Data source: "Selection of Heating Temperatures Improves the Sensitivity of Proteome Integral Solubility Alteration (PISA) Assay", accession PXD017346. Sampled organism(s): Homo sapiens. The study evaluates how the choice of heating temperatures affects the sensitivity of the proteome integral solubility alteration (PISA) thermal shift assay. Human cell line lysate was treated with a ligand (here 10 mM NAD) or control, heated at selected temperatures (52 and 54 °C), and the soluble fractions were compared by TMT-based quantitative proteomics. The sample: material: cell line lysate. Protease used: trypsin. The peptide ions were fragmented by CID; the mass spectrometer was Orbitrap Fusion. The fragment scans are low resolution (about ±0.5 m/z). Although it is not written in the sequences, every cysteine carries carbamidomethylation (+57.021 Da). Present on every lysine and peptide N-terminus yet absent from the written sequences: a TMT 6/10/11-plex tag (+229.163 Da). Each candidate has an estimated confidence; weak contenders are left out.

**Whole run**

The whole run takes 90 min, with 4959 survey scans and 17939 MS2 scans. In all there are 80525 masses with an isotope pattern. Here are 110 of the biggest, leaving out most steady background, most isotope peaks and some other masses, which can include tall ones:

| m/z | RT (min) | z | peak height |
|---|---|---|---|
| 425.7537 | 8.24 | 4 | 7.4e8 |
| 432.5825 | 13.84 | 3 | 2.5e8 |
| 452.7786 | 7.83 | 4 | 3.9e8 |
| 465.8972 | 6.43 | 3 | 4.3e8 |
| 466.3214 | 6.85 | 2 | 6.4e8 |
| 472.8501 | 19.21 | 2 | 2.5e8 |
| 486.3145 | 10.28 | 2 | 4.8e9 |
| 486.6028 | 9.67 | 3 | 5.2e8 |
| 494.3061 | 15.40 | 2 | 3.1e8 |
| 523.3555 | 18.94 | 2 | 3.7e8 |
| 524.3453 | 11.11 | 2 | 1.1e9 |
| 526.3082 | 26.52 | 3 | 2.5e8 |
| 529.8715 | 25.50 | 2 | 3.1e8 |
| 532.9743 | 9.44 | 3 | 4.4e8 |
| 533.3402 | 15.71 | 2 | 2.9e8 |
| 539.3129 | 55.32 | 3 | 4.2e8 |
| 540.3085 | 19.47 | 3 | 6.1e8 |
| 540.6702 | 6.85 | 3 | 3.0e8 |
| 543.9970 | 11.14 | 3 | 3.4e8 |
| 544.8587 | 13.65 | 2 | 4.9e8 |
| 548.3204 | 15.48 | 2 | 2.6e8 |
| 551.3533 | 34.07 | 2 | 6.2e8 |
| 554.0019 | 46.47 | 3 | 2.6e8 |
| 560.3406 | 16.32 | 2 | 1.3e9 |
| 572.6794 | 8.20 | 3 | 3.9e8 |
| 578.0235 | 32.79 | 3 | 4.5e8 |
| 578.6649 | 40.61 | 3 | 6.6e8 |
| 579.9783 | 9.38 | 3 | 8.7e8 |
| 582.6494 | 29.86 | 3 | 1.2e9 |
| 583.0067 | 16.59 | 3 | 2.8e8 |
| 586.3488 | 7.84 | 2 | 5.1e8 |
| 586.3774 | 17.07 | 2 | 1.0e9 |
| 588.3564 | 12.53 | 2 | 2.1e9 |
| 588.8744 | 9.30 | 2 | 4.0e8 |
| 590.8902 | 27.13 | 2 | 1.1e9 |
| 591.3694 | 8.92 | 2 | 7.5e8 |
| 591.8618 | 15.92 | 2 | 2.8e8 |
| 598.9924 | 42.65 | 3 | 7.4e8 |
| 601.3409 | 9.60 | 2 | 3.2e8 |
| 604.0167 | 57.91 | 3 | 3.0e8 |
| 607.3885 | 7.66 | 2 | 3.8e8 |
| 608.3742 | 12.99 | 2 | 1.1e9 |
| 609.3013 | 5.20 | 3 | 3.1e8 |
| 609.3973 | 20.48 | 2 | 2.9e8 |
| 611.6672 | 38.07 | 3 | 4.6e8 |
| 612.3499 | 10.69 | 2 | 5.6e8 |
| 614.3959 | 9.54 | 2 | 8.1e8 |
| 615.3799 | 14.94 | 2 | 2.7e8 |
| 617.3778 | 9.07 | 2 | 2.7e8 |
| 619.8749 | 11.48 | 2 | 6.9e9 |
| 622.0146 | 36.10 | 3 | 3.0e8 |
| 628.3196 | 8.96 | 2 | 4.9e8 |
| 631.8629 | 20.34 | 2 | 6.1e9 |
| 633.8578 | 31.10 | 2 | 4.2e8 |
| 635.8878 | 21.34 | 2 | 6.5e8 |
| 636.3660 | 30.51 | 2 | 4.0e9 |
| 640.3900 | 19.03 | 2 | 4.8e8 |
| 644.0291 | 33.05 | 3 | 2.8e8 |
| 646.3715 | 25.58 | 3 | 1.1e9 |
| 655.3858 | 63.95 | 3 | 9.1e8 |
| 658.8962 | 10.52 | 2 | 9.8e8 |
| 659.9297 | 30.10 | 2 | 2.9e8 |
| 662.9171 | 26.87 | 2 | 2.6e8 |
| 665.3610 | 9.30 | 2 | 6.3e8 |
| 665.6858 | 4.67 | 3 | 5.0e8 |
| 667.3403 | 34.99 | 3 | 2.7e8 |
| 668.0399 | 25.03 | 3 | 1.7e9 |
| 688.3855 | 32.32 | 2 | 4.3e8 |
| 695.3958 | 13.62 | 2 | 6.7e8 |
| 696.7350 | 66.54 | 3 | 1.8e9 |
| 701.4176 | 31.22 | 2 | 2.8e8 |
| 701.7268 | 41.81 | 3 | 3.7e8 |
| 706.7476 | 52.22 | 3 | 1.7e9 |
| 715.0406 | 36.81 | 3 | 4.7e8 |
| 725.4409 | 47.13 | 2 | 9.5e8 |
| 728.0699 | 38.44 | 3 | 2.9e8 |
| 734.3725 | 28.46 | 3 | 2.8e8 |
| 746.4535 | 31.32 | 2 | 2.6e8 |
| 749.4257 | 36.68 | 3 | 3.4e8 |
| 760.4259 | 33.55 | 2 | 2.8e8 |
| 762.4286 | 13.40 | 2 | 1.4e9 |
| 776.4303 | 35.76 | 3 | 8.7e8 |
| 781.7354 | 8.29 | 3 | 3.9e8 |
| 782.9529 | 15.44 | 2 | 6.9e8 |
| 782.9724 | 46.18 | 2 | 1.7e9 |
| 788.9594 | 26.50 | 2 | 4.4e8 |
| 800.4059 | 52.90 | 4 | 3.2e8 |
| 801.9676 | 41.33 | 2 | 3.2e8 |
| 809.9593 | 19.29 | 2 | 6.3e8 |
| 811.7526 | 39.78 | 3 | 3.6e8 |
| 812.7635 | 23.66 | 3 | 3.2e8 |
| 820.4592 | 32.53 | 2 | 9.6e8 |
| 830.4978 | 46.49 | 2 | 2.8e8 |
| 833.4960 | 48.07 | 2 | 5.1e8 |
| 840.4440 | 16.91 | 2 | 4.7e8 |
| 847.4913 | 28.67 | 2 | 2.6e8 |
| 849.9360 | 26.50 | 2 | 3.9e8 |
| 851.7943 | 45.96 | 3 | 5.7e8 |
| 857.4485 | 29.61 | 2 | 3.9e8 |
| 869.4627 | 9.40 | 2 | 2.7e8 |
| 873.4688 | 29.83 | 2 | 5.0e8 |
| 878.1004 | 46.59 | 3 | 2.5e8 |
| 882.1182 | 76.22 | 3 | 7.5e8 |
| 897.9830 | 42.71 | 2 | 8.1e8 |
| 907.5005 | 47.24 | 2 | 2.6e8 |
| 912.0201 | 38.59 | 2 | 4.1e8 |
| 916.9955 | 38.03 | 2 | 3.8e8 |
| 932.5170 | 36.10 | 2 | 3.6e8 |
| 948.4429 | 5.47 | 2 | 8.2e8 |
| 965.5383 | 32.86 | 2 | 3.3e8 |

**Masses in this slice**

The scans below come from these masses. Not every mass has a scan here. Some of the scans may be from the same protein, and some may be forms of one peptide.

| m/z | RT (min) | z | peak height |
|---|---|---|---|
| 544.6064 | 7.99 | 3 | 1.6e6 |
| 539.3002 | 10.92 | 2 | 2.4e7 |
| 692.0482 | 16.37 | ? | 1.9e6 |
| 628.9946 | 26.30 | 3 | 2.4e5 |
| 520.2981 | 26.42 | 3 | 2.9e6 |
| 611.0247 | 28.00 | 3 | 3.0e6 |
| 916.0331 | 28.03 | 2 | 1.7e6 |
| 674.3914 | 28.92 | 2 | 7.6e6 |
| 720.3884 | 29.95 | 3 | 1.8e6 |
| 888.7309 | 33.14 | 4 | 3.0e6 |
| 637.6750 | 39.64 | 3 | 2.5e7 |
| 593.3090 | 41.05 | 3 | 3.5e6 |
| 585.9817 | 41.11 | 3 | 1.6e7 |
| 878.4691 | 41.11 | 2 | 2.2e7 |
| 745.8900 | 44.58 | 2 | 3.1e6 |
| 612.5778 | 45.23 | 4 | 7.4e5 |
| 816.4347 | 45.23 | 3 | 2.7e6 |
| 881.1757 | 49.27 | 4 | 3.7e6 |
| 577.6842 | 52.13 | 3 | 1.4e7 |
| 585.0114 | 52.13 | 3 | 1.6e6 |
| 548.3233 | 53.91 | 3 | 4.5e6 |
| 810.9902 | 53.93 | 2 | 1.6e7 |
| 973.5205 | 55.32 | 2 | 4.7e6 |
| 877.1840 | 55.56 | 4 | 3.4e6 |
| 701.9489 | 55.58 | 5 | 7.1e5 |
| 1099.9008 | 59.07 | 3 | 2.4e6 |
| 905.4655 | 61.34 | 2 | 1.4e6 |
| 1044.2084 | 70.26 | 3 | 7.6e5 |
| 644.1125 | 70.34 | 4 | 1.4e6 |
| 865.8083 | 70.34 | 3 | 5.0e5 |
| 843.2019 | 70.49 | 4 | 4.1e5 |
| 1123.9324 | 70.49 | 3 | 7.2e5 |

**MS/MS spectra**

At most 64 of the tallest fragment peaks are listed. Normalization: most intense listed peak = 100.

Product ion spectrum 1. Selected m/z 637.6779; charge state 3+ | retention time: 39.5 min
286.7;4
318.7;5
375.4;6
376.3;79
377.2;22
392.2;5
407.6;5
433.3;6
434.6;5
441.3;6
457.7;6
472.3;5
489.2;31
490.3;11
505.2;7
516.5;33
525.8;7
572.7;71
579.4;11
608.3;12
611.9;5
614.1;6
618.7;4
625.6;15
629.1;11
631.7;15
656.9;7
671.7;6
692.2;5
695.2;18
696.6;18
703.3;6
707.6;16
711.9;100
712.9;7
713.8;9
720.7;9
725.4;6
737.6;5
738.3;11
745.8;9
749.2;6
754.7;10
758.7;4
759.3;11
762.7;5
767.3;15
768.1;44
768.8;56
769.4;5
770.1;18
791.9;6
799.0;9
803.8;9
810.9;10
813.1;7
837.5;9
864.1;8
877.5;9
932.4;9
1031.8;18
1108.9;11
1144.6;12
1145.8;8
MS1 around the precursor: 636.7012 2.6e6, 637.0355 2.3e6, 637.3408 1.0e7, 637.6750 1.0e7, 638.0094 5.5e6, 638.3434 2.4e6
Best hit: IEEDSEVLMM[Oxidation]IK
Confidence: fair, 80%
Other contenders: IEEDSEVLM[Oxidation]MIK (speculative, 15%)
Localization is not certain.
Source protein: Protein CutA (CUTA, O60888)
Assignments, assuming the first:
- 318.7: y3^2
- 376.3: y1
- 377.2: y1 isotope
- 457.7: b6-H2O^2
- 489.2: y2
- 516.5: b7^2
- 572.7: b8^2
- 631.7: parent-H2O^3
- 711.9: b10^2
- 720.7: y10^2
- 767.3: y4
- 768.8: b11^2
- 932.4: b6
- 1144.6: b8
- 1145.8: b8 isotope

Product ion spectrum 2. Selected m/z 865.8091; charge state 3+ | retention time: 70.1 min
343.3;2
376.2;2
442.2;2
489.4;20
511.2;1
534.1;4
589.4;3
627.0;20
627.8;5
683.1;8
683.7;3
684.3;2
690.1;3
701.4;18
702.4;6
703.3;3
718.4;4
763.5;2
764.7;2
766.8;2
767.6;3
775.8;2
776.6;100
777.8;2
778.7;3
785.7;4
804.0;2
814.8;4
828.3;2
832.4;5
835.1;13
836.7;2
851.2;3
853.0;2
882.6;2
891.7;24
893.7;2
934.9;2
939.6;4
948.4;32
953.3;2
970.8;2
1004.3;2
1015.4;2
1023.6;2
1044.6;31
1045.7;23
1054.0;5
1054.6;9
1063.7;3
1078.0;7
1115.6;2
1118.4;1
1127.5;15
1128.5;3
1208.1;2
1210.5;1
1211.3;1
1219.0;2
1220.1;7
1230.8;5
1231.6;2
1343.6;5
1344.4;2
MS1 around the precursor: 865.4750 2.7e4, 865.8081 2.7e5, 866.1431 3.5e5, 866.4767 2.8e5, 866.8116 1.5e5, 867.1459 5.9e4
Best hit: not identified

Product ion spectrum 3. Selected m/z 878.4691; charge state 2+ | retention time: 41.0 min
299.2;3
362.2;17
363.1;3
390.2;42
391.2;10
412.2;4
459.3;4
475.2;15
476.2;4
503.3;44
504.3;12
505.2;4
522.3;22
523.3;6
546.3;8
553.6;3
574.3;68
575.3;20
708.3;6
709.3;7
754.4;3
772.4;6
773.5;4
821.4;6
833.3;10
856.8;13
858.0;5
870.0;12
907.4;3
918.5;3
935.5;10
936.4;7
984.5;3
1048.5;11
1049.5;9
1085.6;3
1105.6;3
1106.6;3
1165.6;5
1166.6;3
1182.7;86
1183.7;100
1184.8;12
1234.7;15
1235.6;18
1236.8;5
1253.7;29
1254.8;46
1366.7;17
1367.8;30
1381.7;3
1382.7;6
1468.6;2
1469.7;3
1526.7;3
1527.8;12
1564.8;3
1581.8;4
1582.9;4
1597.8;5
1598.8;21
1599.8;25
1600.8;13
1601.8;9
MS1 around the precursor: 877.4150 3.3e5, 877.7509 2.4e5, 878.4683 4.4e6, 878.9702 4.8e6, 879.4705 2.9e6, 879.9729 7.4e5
Best hit: CLAPTYLGEFSLR
Confidence: firm, 99%
Other contenders: none
Source protein: Deoxyhypusine synthase (DHPS, P49366)
Assignments:
- 362.2: a1
- 390.2: b1
- 391.2: b1 isotope
- 475.2: a2
- 503.3: b2
- 522.3: y4
- 523.3: y4 isotope
- 546.3: a3
- 574.3: b3
- 575.3: b3 isotope
- 708.3: y6
- 754.4: b5-H2O
- 772.4: b5
- 821.4: y7
- 907.4: a6
- 935.5: b6
- 936.4: b6 isotope
- 984.5: y8
- 1048.5: b7
- 1049.5: b7 isotope
- 1085.6: y9
- 1105.6: b8
- 1165.6: y10-NH3
- 1166.6: y10-NH3 isotope
- 1182.7: y10
- 1234.7: b9
- 1235.6: y11-H2O
- 1236.8: y11-H2O isotope
- 1253.7: y11
- 1366.7: y12
- 1381.7: b10
- 1468.6: b11
- 1564.8: b12-NH3
- 1581.8: b12
- 1582.9: b12 isotope

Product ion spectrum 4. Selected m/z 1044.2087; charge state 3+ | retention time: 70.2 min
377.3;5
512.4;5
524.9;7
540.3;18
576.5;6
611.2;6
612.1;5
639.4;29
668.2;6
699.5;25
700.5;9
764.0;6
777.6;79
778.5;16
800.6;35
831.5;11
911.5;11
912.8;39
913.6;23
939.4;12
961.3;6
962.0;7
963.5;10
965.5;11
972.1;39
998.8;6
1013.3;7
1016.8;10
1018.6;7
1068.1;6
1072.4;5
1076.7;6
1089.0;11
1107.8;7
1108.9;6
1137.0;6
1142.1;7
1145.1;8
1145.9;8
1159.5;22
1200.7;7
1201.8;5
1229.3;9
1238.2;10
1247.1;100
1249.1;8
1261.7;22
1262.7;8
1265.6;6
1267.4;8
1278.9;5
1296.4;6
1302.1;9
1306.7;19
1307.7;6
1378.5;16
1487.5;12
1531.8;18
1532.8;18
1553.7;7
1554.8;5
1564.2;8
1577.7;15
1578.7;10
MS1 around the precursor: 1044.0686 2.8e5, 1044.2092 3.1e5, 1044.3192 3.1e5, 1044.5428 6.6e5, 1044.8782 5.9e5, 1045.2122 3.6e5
Best hit: FYVPPTQEDGVDPVEAFAQNVLSK + a sodium ion in place of a proton (+21.982 Da) (site open)
Confidence: tentative, 40%
Other contenders: none
Source protein: FACT complex subunit SSRP1 (SSRP1, Q08945), if the peptide is right
Assignments:
- 377.3: b1
- 512.4: a2
- 540.3: b2
- 576.5: y3
- 639.4: b3
- 777.6: y12^2
- 912.8: y15^2
- 998.8: b16^2
- 1107.8: b18^2
- 1247.1: y21^2
- 1296.4: y22^2
- 1306.7: b9
- 1307.7: b9 isotope
- 1378.5: b23^2
- 1553.7: y12
- 1554.8: y12 isotope
- 1577.7: b12
- 1578.7: b12 isotope

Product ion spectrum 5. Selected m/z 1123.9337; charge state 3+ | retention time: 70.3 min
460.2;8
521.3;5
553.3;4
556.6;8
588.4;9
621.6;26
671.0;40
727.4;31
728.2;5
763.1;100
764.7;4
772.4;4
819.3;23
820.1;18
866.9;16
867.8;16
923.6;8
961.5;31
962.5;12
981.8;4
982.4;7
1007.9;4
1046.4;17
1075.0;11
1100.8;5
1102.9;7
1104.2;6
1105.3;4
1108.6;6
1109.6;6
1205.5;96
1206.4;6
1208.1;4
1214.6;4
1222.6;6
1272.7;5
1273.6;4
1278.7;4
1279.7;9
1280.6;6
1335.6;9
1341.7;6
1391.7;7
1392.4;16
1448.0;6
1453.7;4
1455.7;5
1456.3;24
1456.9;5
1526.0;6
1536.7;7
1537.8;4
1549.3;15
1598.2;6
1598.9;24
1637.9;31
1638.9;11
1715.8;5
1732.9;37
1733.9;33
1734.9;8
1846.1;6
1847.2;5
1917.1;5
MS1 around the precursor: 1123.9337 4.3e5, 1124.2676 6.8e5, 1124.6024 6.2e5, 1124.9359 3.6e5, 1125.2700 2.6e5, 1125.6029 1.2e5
Best hit: SVHPYEVAEVIALPVEQGNFPYLQWVR
Confidence: firm, 99%
Other contenders: none
Source protein: Protein CutA (CUTA, O60888)
Assignments:
- 460.2: y3
- 521.3: b7^2
- 553.3: b3
- 588.4: y4
- 621.6: b9^2
- 671.0: b10^2
- 727.4: b11^2
- 763.1: b12^2
- 819.3: b13^2
- 866.9: y14^2
- 923.6: y15^2
- 961.5: y7
- 962.5: y7 isotope
- 1046.4: b17^2
- 1075.0: b18^2
- 1108.6: y8
- 1214.6: y21^2
- 1222.6: y9
- 1279.7: y10
- 1280.6: y10 isotope
- 1335.6: b22^2
- 1391.7: b23^2
- 1453.7: b11
- 1455.7: b24^2
- 1536.7: y12
- 1537.8: y12 isotope
- 1637.9: b13
- 1638.9: b13 isotope
- 1715.8: y14-NH3
- 1732.9: y14
- 1733.9: y14 isotope
- 1846.1: y15
- 1847.2: y15 isotope
- 1917.1: y16

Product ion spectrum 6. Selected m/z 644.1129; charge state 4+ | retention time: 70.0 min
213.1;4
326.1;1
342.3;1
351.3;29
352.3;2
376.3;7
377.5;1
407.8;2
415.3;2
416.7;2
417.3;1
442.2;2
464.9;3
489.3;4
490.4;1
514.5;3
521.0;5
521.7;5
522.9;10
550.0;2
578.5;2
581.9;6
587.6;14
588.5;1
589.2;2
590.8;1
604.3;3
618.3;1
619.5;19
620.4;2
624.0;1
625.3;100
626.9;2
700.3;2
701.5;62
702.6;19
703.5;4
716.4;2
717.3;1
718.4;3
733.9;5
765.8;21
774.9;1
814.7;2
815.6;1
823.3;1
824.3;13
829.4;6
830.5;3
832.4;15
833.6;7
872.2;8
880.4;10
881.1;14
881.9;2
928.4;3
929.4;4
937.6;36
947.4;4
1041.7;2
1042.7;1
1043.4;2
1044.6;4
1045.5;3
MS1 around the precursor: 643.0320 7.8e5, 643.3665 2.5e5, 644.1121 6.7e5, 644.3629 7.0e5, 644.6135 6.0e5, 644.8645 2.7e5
Best hit: IVFENPDPSDGFVLIPDLK
Confidence: firm, 99%
Other contenders: none
Source protein: m7GpppX diphosphatase (DCPS, Q96C86)
Assignments:
- 351.3: y4^2
- 376.3: y1
- 442.2: b2
- 489.3: y2
- 490.4: y2 isotope
- 522.9: b7^2
- 587.6: y8^2
- 589.2: b3
- 604.3: y3
- 701.5: y4
- 702.6: y4 isotope
- 718.4: b4
- 765.8: y12^2 or b12-H2O^2
- 824.3: b13^2
- 832.4: b5
- 833.6: b5 isotope
- 880.4: b14^2
- 929.4: b6
- 1044.6: b7
- 1045.5: b7 isotope

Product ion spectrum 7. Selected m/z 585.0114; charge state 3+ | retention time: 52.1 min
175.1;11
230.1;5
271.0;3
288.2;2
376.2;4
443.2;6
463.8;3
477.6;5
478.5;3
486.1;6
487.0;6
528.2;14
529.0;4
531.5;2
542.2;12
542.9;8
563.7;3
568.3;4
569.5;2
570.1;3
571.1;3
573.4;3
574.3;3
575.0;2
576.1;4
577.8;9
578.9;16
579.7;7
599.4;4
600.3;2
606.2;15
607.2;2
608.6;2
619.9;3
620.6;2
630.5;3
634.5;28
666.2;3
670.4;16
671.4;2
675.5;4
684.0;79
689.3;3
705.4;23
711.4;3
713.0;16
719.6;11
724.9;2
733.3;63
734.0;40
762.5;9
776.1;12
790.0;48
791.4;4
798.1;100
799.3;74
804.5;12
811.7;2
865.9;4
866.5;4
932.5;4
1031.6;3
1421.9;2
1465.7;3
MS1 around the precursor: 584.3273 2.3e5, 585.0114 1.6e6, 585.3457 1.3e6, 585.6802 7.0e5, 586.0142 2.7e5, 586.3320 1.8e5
Best hit: VNYVVQEAIVVIR, carrying a sodium ion in place of a proton (+21.982 Da) at an undetermined site
Confidence: tentative, 40%
Other contenders: none
Source protein: AP-2 complex subunit beta (AP2B1, P63010), if the peptide is right
Assignments:
- 175.1: y1
- 271.0: y2-NH3
- 288.2: y2
- 443.2: b2
- 486.1: y4
- 542.2: b7^2
- 577.8: b8^2
- 578.9: parent-H2O^3
- 599.4: y5
- 606.2: b3
- 607.2: b3 isotope
- 634.5: b9^2
- 670.4: y6
- 671.4: y6 isotope
- 684.0: b10^2
- 705.4: b4
- 713.0: y12^2
- 733.3: b11^2
- 790.0: b12^2
- 804.5: b5
- 932.5: b6
- 1465.7: b11

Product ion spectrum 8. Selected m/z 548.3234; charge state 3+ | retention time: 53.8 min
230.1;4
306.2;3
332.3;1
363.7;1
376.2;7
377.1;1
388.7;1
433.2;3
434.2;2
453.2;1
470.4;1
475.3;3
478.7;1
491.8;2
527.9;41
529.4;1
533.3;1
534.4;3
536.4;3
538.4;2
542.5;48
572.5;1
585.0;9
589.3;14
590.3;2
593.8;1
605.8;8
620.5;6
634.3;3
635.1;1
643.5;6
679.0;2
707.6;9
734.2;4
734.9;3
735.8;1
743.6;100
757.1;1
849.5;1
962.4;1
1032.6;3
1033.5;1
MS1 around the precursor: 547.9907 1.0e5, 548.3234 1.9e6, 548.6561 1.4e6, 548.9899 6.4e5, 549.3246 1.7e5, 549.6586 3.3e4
Best hit: GFLSGLLDNVK with a sodium ion in place of a proton (+21.982 Da) (unlocalised)
Confidence: good, 90%
Other contenders: none
Source protein: Mitochondrial import inner membrane translocase subunit TIM44 (TIMM44, O43615)
Assignments:
- 376.2: y1
- 377.1: y1 isotope
- 475.3: y2
- 527.9: b8^2
- 542.5: parent-H2O^3
- 585.0: b9^2
- 589.3: y3
- 590.3: y3 isotope
- 605.8: y9^2
- 634.3: b4

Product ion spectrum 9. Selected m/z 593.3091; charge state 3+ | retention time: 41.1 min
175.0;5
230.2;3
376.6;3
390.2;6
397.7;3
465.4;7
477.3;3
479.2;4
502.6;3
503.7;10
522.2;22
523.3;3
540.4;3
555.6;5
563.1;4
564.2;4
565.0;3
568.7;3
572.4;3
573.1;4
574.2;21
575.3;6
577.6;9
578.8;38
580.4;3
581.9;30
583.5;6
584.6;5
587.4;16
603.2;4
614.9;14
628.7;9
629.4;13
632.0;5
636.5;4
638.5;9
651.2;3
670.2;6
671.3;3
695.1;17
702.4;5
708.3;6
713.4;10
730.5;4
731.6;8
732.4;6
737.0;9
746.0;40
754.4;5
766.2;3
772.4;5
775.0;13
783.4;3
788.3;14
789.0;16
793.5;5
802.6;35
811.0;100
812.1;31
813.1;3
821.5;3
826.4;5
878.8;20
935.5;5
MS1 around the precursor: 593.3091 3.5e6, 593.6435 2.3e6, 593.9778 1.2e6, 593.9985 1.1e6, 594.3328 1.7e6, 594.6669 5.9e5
Relative to scan 3, this peptide measures about 21.98 Da heavier. The peaks in common include that scan's b1, b3, b5, b6 and y4.
Best hit: CLAPTYLGEFSLR plus a sodium ion in place of a proton (+21.982 Da), site not determined
Confidence: good, 90%
Other contenders: none
Source protein: Deoxyhypusine synthase (DHPS, P49366)
Assignments:
- 175.0: y1
- 390.2: b1
- 503.7: y8^2
- 522.2: y4
- 523.3: y4 isotope
- 574.2: b3
- 575.3: b3 isotope
- 587.4: parent-H2O^3
- 628.7: b9^2
- 638.5: y11^2
- 695.1: y12^2
- 713.4: y6-NH3
- 737.0: b11-H2O^2
- 746.0: b11^2
- 754.4: b5-H2O
- 772.4: b5
- 802.6: b12^2
- 935.5: b6

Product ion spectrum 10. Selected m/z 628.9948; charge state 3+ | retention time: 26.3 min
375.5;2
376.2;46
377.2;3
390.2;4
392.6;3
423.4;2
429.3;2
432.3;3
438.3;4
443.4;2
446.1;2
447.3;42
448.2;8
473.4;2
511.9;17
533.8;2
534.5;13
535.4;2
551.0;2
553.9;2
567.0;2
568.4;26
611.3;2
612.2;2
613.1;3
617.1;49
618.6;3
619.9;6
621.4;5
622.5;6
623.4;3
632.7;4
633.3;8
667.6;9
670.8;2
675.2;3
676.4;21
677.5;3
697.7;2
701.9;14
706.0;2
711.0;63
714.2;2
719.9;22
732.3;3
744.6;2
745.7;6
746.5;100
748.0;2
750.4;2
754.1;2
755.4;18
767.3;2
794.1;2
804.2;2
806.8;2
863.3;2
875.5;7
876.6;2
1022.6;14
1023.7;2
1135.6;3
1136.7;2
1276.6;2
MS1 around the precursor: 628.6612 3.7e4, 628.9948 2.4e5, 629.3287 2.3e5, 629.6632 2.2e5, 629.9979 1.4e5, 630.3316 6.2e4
Best hit: WNNCAFLESSAK
Confidence: firm, 99%
Other contenders: none
Source protein: Ras-related protein Rap-1b (RAP1B, P61224) (or a close relative)
Assignments:
- 376.2: y1
- 377.2: y1 isotope
- 432.3: y6^2
- 447.3: y2
- 448.2: y2 isotope
- 511.9: b6^2
- 534.5: y3
- 535.4: y3 isotope
- 568.4: b7^2
- 667.6: b9-H2O^2
- 676.4: b9^2
- 711.0: b10-H2O^2
- 719.9: b10^2
- 746.5: b11-H2O^2
- 755.4: b11^2
- 875.5: b5
- 876.6: b5 isotope
- 1022.6: b6
- 1023.7: b6 isotope
- 1135.6: b7
- 1136.7: b7 isotope

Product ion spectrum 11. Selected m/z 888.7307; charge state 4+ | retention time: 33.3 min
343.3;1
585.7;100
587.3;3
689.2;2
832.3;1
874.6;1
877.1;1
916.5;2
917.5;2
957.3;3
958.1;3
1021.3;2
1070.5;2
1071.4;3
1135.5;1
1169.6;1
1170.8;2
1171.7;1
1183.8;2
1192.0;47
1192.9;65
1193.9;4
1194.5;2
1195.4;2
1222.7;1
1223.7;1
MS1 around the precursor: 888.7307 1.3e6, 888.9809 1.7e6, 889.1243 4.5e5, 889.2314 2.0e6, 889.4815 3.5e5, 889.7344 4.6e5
Best hit: IPEQSVLLLHACAHNPTGVDPRPEQWK as its M+1 isotope
Confidence: tentative, 55%
Other contenders: none
Source protein: Aspartate aminotransferase, mitochondrial (GOT2, P00505), if the peptide is right
Assignments:
- 916.5: y5
- 917.5: y5 isotope
- 957.3: b15^2
- 1192.0: b20^2

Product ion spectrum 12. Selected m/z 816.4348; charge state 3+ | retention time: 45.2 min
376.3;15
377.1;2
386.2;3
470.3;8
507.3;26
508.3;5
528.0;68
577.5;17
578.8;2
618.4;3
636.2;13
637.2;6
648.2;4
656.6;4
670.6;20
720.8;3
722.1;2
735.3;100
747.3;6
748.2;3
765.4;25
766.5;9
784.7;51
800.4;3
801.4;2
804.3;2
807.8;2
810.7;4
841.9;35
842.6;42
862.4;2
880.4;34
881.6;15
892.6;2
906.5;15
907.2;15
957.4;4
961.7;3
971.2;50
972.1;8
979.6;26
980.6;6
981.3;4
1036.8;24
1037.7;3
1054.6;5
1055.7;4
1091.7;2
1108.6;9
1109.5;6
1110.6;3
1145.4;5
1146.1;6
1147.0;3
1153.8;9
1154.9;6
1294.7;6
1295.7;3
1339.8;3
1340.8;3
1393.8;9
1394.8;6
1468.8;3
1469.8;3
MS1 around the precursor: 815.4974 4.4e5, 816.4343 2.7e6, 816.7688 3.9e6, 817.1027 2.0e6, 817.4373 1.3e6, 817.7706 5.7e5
Best hit: RPLTLEDVWEVDEEMK
Confidence: firm, 99%
Other contenders: none
Source protein: ATP-binding cassette sub-family C member 2 (ABCC2, Q92887)
Assignments:
- 376.3: y1
- 377.1: y1 isotope
- 386.2: b1
- 470.3: b6^2
- 507.3: y2
- 508.3: y2 isotope
- 528.0: b7^2
- 577.5: b8^2
- 618.4: y3-H2O
- 636.2: y3
- 637.2: y3 isotope
- 670.6: b9^2
- 735.3: b10^2
- 747.3: y4-H2O
- 748.2: y4-H2O isotope
- 765.4: y4
- 766.5: y4 isotope
- 784.7: b11^2
- 841.9: b12^2
- 862.4: y5-H2O
- 880.4: y5
- 881.6: y5 isotope
- 906.5: b13^2
- 971.2: b14^2
- 979.6: y6
- 980.6: y6 isotope
- 1036.8: b15^2
- 1054.6: b7
- 1055.7: b7 isotope
- 1108.6: y7
- 1109.5: y7 isotope
- 1153.8: b8
- 1154.9: b8 isotope
- 1294.7: y8
- 1295.7: y8 isotope
- 1339.8: b9
- 1340.8: b9 isotope
- 1393.8: y9
- 1394.8: y9 isotope
- 1468.8: b10
- 1469.8: b10 isotope

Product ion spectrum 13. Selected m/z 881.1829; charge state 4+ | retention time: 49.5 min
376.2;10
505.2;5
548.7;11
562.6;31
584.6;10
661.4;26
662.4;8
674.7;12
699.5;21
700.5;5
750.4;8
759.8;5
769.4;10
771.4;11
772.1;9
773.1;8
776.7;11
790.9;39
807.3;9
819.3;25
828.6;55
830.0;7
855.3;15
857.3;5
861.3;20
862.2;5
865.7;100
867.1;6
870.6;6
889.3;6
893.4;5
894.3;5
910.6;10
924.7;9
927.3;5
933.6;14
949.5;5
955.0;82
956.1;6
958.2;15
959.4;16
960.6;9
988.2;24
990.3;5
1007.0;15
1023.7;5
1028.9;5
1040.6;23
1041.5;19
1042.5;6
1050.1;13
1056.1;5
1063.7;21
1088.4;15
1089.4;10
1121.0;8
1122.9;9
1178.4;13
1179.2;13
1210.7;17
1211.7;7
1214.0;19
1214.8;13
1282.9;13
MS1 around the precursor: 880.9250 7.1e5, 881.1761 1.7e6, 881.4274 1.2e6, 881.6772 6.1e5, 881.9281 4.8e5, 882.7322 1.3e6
Best hit: VM[Oxidation]AAAQAAHADDFIQEMEHGIYTDVGEK
Confidence: firm, 99%
Other contenders: none
Source protein: Antigen peptide transporter 2 (TAP2, Q03519)
Assignments:
- 376.2: y1
- 505.2: y2
- 562.6: y3
- 584.6: b10^2
- 661.4: y4
- 662.4: y4 isotope
- 699.5: b12^2
- 776.7: y5
- 855.3: y20^3
- 870.6: b7-H2O
- 893.4: b15^2
- 958.2: b16^2
- 959.4: b8
- 1040.6: y7
- 1041.5: y7 isotope
- 1088.4: b18^2
- 1121.0: y17^2
- 1178.4: y18^2
- 1210.7: y9
- 1211.7: y9 isotope
- 1214.0: y19^2

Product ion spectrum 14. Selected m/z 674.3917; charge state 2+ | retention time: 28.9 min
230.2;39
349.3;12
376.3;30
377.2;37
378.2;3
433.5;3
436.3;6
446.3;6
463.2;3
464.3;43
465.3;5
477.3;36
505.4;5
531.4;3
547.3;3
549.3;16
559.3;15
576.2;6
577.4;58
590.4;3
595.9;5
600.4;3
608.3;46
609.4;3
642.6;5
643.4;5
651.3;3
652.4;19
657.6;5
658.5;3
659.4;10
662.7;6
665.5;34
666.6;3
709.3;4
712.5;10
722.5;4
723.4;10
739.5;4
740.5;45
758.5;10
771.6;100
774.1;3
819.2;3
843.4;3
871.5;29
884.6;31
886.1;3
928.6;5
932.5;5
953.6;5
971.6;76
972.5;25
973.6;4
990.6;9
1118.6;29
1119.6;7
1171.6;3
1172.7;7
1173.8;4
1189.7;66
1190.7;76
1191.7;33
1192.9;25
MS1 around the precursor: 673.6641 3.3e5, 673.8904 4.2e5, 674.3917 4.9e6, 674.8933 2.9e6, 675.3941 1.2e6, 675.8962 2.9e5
Best hit: FSIYMTK
Confidence: firm, 99%
Other contenders: none
Source protein: Aspartate aminotransferase, mitochondrial (GOT2, P00505)
Assignments:
- 349.3: a1
- 376.3: y1
- 377.2: b1
- 378.2: b1 isotope
- 436.3: a2
- 446.3: b2-H2O
- 464.3: b2
- 465.3: b2 isotope
- 477.3: y2
- 549.3: a3
- 559.3: b3-H2O
- 577.4: b3
- 590.4: y3-H2O
- 608.3: y3
- 609.4: y3 isotope
- 665.5: parent-H2O^2
- 712.5: a4
- 722.5: b4-H2O
- 723.4: b4-NH3
- 740.5: b4
- 771.6: y4
- 871.5: b5
- 884.6: y5
- 953.6: y6-H2O
- 971.6: y6
- 972.5: b6
- 973.6: b6 isotope

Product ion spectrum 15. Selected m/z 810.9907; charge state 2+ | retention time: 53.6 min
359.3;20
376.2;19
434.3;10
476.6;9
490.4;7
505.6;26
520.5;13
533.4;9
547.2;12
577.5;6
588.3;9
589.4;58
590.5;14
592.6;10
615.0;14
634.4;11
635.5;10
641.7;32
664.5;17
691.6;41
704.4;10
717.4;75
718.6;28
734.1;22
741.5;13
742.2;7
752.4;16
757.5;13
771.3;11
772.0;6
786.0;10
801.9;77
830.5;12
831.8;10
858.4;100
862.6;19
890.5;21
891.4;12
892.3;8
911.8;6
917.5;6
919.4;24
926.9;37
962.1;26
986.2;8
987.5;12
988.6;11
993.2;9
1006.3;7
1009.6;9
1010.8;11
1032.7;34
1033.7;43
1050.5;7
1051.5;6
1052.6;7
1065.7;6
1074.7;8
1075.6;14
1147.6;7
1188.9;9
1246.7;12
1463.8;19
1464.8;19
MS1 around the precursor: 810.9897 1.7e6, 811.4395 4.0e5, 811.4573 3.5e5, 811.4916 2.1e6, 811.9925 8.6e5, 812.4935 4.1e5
Compared with scan 8, the neutral mass is about 21.98 Da lighter. Shared peaks include that scan's b4, y1 and y3.
Best hit: GFLSGLLDNVK
Confidence: firm, 99%
Other contenders: none
Source protein: Mitochondrial import inner membrane translocase subunit TIM44 (TIMM44, O43615)
Assignments:
- 359.3: y1-NH3
- 376.2: y1
- 434.3: b2
- 547.2: b3
- 589.4: y3
- 590.5: y3 isotope
- 634.4: b4
- 691.6: b5
- 704.4: y4
- 801.9: parent-H2O^2
- 917.5: b7
- 987.5: y7
- 1032.7: b8
- 1074.7: y8

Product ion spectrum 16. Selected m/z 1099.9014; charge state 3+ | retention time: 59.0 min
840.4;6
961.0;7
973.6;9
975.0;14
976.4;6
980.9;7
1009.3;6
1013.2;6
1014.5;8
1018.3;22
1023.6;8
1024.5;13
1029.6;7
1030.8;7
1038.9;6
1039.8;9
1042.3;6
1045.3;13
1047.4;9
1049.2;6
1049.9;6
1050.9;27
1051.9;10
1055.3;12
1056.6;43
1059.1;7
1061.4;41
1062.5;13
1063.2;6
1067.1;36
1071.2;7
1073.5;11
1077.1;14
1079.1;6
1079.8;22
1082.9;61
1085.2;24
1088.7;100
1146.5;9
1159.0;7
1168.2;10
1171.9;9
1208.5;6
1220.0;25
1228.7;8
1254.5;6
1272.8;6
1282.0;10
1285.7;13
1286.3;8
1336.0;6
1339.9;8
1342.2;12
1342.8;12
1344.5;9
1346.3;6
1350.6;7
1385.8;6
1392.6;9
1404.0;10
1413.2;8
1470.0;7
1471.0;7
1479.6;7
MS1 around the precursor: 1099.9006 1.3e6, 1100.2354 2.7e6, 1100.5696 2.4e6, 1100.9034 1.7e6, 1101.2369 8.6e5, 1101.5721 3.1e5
Best hit: unassigned

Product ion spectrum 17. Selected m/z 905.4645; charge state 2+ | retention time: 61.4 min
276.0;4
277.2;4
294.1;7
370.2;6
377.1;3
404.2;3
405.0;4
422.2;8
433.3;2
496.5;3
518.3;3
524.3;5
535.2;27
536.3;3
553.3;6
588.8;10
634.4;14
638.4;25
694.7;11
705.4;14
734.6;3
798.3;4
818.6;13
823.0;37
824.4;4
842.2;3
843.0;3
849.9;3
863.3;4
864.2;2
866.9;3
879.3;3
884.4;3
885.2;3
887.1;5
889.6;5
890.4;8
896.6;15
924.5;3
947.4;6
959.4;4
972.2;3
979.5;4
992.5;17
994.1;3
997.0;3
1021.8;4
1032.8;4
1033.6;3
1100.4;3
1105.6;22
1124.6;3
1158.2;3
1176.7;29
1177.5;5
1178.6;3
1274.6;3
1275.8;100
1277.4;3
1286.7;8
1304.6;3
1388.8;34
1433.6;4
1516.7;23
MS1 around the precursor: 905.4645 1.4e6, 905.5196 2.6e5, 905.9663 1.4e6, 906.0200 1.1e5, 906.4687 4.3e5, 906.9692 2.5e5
Best hit: EFNEDGALAVLQQF
Confidence: firm, 99%
Other contenders: none
Source protein: Heterogeneous nuclear ribonucleoprotein Q (SYNCRIP, O60506)
Assignments:
- 277.2: y2-NH3
- 294.1: y2
- 404.2: y3-H2O
- 422.2: y3
- 518.3: y4-NH3
- 535.2: y4
- 536.3: y4 isotope
- 634.4: y5
- 705.4: y6
- 818.6: y7
- 889.6: y8
- 896.6: parent-H2O^2
- 992.5: b7
- 1105.6: b8
- 1176.7: b9
- 1177.5: b9 isotope
- 1275.8: b10
- 1286.7: y12-H2O
- 1304.6: y12
- 1388.8: b11
- 1516.7: b12

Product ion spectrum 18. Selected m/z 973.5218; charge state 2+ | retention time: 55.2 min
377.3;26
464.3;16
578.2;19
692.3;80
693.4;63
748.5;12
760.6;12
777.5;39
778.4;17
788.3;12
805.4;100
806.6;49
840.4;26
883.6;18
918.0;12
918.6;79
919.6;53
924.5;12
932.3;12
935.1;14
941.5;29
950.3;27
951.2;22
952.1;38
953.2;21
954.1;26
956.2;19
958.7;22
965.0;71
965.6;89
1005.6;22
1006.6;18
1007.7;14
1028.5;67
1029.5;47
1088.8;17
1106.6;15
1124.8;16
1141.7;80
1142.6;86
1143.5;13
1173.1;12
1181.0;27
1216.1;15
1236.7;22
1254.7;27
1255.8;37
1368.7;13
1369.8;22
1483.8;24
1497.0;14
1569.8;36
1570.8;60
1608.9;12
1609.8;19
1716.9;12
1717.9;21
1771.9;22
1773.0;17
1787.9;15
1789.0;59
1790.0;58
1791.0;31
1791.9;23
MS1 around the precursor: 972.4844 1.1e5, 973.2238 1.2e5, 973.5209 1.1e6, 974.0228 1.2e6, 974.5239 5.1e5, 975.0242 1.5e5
Best hit: FSNNIISTFQNLYR
Confidence: firm, 99%
Other contenders: none
Source protein: SR-related and CTD-associated factor 8 (SCAF8, Q9UPN6)
Assignments:
- 377.3: b1
- 464.3: b2
- 578.2: b3
- 692.3: b4
- 777.5: a5
- 788.3: b5-NH3
- 805.4: b5
- 840.4: y6
- 918.6: b6
- 919.6: b6 isotope
- 924.5: y7-NH3
- 941.5: y7
- 965.0: parent-H2O^2
- 1005.6: b7
- 1006.6: b7 isotope
- 1028.5: y8
- 1029.5: y8 isotope
- 1106.6: b8
- 1141.7: y9
- 1236.7: b9-NH3 or y10-H2O
- 1254.7: y10
- 1368.7: y11
- 1569.8: y13
- 1608.9: b12
- 1771.9: b13
- 1773.0: b13 isotope

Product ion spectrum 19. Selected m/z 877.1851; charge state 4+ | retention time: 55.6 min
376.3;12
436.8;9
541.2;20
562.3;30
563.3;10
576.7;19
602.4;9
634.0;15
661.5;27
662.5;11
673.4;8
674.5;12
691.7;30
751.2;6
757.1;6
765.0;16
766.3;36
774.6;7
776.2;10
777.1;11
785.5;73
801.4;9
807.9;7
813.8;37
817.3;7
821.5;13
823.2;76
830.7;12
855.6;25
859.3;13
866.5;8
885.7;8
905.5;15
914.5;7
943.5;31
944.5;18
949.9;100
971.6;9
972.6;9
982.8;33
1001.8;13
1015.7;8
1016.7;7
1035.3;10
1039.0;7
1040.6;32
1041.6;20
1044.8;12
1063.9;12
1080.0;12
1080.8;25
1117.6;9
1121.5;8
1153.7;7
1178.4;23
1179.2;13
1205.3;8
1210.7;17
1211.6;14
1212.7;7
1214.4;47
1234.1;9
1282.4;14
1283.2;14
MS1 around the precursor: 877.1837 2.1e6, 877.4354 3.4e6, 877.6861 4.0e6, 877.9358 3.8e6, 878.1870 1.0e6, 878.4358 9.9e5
Relative to scan 13, the neutral mass is about 15.99 Da lighter. The peaks in common include that scan's y1, y3, y4, y7, y9 and y18^2. Shifted by that mass, divided by the ion's charge: that scan's b8 to 943.5, b12^2 to 691.7, b15^2 to 885.7, b16^2 to 949.9, b18^2 to 1080.0.
Best hit: VMAAAQAAHADDFIQEMEHGIYTDVGEK
Confidence: firm, 99%
Other contenders: none
Source protein: Antigen peptide transporter 2 (TAP2, Q03519)
Assignments:
- 376.3: y1
- 562.3: y3
- 563.3: y3 isotope
- 602.4: b4
- 634.0: b11^2
- 661.5: y4
- 662.5: y4 isotope
- 673.4: b5
- 674.5: y10^2
- 691.7: b12^2
- 765.0: b13^2
- 766.3: b19^3
- 801.4: b6
- 821.5: b14^2
- 823.2: b21^3
- 885.7: b15^2
- 943.5: b8
- 944.5: b8 isotope
- 949.9: b16^2
- 1015.7: b17^2
- 1040.6: y7
- 1041.6: y7 isotope
- 1080.0: b18^2
- 1153.7: y8
- 1178.4: y18^2
- 1210.7: y9
- 1211.6: y9 isotope
- 1234.1: b21^2
- 1282.4: y20^2

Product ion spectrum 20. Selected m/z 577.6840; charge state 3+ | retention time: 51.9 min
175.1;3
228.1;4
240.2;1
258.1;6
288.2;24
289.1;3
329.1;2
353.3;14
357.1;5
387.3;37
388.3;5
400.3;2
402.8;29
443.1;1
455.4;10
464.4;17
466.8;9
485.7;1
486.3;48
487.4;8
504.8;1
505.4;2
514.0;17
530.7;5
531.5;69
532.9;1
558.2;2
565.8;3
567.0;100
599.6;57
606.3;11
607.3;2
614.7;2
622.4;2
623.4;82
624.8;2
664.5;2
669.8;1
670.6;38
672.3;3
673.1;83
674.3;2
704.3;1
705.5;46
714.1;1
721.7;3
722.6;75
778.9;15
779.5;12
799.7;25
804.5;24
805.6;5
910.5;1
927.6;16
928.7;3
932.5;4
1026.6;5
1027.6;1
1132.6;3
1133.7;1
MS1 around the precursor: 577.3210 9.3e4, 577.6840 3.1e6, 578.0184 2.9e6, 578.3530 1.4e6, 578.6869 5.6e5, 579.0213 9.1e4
Best hit: VNYVVQEAIVVIR
Confidence: firm, 99%
Other contenders: none
Source protein: AP-2 complex subunit beta (AP2B1, P63010)
Assignments:
- 175.1: y1
- 288.2: y2
- 353.3: b4^2
- 387.3: y3
- 388.3: y3 isotope
- 400.3: y7^2
- 402.8: b5^2
- 455.4: y8-H2O^2
- 464.4: y8^2
- 466.8: b6^2
- 486.3: y4
- 487.4: y4 isotope
- 514.0: y9^2
- 531.5: b7^2
- 567.0: b8^2
- 599.6: y5
- 606.3: b3
- 607.3: b3 isotope
- 623.4: b9^2
- 670.6: y6
- 673.1: b10^2
- 705.5: b4
- 722.6: b11^2
- 778.9: b12^2
- 799.7: y7
- 804.5: b5
- 805.6: b5 isotope
- 927.6: y8
- 928.7: y8 isotope
- 932.5: b6
- 1026.6: y9
- 1027.6: y9 isotope
- 1132.6: b8
- 1133.7: b8 isotope

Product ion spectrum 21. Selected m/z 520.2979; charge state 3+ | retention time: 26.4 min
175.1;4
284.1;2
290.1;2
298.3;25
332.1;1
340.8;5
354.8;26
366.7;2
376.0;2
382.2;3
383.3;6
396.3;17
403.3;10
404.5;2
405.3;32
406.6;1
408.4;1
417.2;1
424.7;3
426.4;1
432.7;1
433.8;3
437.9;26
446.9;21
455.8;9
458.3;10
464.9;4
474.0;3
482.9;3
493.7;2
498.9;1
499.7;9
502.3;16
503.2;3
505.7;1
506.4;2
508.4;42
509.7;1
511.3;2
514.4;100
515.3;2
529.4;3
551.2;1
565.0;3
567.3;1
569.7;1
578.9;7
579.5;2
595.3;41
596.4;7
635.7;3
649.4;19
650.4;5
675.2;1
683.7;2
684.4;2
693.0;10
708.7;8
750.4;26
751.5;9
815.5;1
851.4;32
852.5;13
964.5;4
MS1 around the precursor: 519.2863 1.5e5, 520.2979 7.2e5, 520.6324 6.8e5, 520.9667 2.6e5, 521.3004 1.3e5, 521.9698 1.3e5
Best hit: VEHLTTFVLDR
Confidence: firm, 99%
Other contenders: none
Source protein: Epidermal growth factor receptor kinase substrate 8 (EPS8, Q12929)
Assignments:
- 175.1: y1
- 290.1: y2
- 298.3: b3^2
- 354.8: b4^2
- 366.7: y6-H2O^2
- 396.3: b5-H2O^2
- 403.3: y3
- 405.3: b5^2
- 446.9: b6-H2O^2
- 455.8: b6^2
- 458.3: b2
- 482.9: y8^2
- 502.3: y4
- 503.2: y4 isotope
- 514.4: parent-H2O^3
- 529.4: b7^2
- 578.9: b8^2
- 595.3: b3
- 596.4: b3 isotope
- 649.4: y5
- 650.4: y5 isotope
- 693.0: b10^2
- 750.4: y6
- 751.5: y6 isotope
- 851.4: y7
- 852.5: y7 isotope
- 964.5: y8

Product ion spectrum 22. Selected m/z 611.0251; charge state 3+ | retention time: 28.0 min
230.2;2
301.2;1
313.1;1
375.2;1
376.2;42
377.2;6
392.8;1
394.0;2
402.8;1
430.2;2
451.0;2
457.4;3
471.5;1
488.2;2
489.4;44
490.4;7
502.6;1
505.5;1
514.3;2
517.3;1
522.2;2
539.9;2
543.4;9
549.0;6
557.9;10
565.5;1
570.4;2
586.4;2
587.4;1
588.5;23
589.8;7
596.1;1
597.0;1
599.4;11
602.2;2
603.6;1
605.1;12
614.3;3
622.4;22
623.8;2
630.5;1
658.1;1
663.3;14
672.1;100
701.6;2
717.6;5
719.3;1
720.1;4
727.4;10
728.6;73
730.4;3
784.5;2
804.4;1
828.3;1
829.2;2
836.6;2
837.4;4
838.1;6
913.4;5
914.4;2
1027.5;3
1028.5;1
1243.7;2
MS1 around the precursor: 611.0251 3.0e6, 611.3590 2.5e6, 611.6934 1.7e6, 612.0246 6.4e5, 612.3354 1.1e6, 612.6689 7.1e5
Best hit: AELALGENSEVLK
Confidence: firm, 99%
Other contenders: none
Source protein: Aspartate aminotransferase, mitochondrial (GOT2, P00505)
Assignments:
- 376.2: y1
- 377.2: y1 isotope
- 457.4: b7^2
- 489.4: y2
- 490.4: y2 isotope
- 543.4: b3
- 549.0: b9-H2O^2
- 557.9: b9^2
- 586.4: a4
- 588.5: y3
- 605.1: parent-H2O^3
- 614.3: b4
- 622.4: b10^2
- 663.3: b11-H2O^2 or b11-NH3^2
- 672.1: b11^2
- 717.6: y4
- 727.4: b5
- 728.6: b12^2
- 784.5: b6
- 913.4: b7
- 914.4: b7 isotope
- 1027.5: b8
- 1028.5: b8 isotope
- 1243.7: b10

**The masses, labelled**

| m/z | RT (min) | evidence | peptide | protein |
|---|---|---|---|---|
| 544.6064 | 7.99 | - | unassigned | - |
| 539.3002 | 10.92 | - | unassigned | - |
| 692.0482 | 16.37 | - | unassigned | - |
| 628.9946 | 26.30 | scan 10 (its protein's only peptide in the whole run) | WNNCAFLESSAK | RAP1B (or a close relative) (rests on one peptide) |
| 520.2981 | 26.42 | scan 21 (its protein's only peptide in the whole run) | VEHLTTFVLDR | EPS8 (rests on one peptide) |
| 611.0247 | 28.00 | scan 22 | AELALGENSEVLK | GOT2 |
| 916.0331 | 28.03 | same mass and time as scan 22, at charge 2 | AELALGENSEVLK | GOT2 |
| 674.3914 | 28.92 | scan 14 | FSIYMTK | GOT2 |
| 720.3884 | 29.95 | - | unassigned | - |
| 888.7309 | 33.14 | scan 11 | IPEQSVLLLHACAHNPTGVDPRPEQWK as its M+1 isotope (uncertain) | GOT2, if the peptide is right |
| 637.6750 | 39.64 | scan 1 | IEEDSEVLMM[Oxidation]IK (site uncertain) | CUTA |
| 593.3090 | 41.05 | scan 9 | CLAPTYLGEFSLR, carrying a sodium ion in place of a proton (+21.982 Da) at an undetermined site | DHPS |
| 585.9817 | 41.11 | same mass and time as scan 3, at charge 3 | CLAPTYLGEFSLR | DHPS |
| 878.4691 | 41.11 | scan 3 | CLAPTYLGEFSLR | DHPS |
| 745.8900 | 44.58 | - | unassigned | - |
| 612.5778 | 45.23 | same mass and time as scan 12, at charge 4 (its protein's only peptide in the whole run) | RPLTLEDVWEVDEEMK | ABCC2 (rests on one peptide) |
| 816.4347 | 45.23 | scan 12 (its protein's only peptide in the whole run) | RPLTLEDVWEVDEEMK | ABCC2 (rests on one peptide) |
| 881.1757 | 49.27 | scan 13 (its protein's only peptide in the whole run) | VM[Oxidation]AAAQAAHADDFIQEMEHGIYTDVGEK | TAP2 (rests on one peptide) |
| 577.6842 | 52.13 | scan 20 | VNYVVQEAIVVIR | AP2B1 |
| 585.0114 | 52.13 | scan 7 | VNYVVQEAIVVIR, carrying a sodium ion in place of a proton (+21.982 Da) at an undetermined site (only a guess) | AP2B1, if the peptide is right |
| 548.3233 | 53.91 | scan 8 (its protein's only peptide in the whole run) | GFLSGLLDNVK plus a sodium ion in place of a proton (+21.982 Da), site not determined | TIMM44 (rests on one peptide) |
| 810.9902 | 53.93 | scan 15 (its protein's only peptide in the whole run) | GFLSGLLDNVK | TIMM44 (rests on one peptide) |
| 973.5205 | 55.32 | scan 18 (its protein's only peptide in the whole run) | FSNNIISTFQNLYR | SCAF8 (rests on one peptide) |
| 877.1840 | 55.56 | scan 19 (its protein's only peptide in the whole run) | VMAAAQAAHADDFIQEMEHGIYTDVGEK | TAP2 (rests on one peptide) |
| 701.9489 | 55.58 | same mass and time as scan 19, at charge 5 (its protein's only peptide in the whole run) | VMAAAQAAHADDFIQEMEHGIYTDVGEK | TAP2 (rests on one peptide) |
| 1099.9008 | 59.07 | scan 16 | unassigned | - |
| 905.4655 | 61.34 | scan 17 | EFNEDGALAVLQQF | SYNCRIP |
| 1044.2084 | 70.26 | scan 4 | FYVPPTQEDGVDPVEAFAQNVLSK with a sodium ion in place of a proton (+21.982 Da); the site is not settled (only a guess) | SSRP1, if the peptide is right |
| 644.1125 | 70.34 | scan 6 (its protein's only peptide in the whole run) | IVFENPDPSDGFVLIPDLK | DCPS (rests on one peptide) |
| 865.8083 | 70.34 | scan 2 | unassigned | - |
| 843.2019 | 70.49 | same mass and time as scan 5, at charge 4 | SVHPYEVAEVIALPVEQGNFPYLQWVR | CUTA |
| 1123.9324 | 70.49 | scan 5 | SVHPYEVAEVIALPVEQGNFPYLQWVR | CUTA |

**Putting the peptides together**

- Scans 1 and 5: 2 peptides of Protein CutA (CUTA, O60888). These scans cover residues 113-124 and 139-165 of its 179 residues.
- Scans 14 and 22: 2 peptides of Aspartate aminotransferase, mitochondrial (GOT2, P00505). These scans cover residues 110-122 and 398-404 of its 430 residues. Scan 11 may belong here too.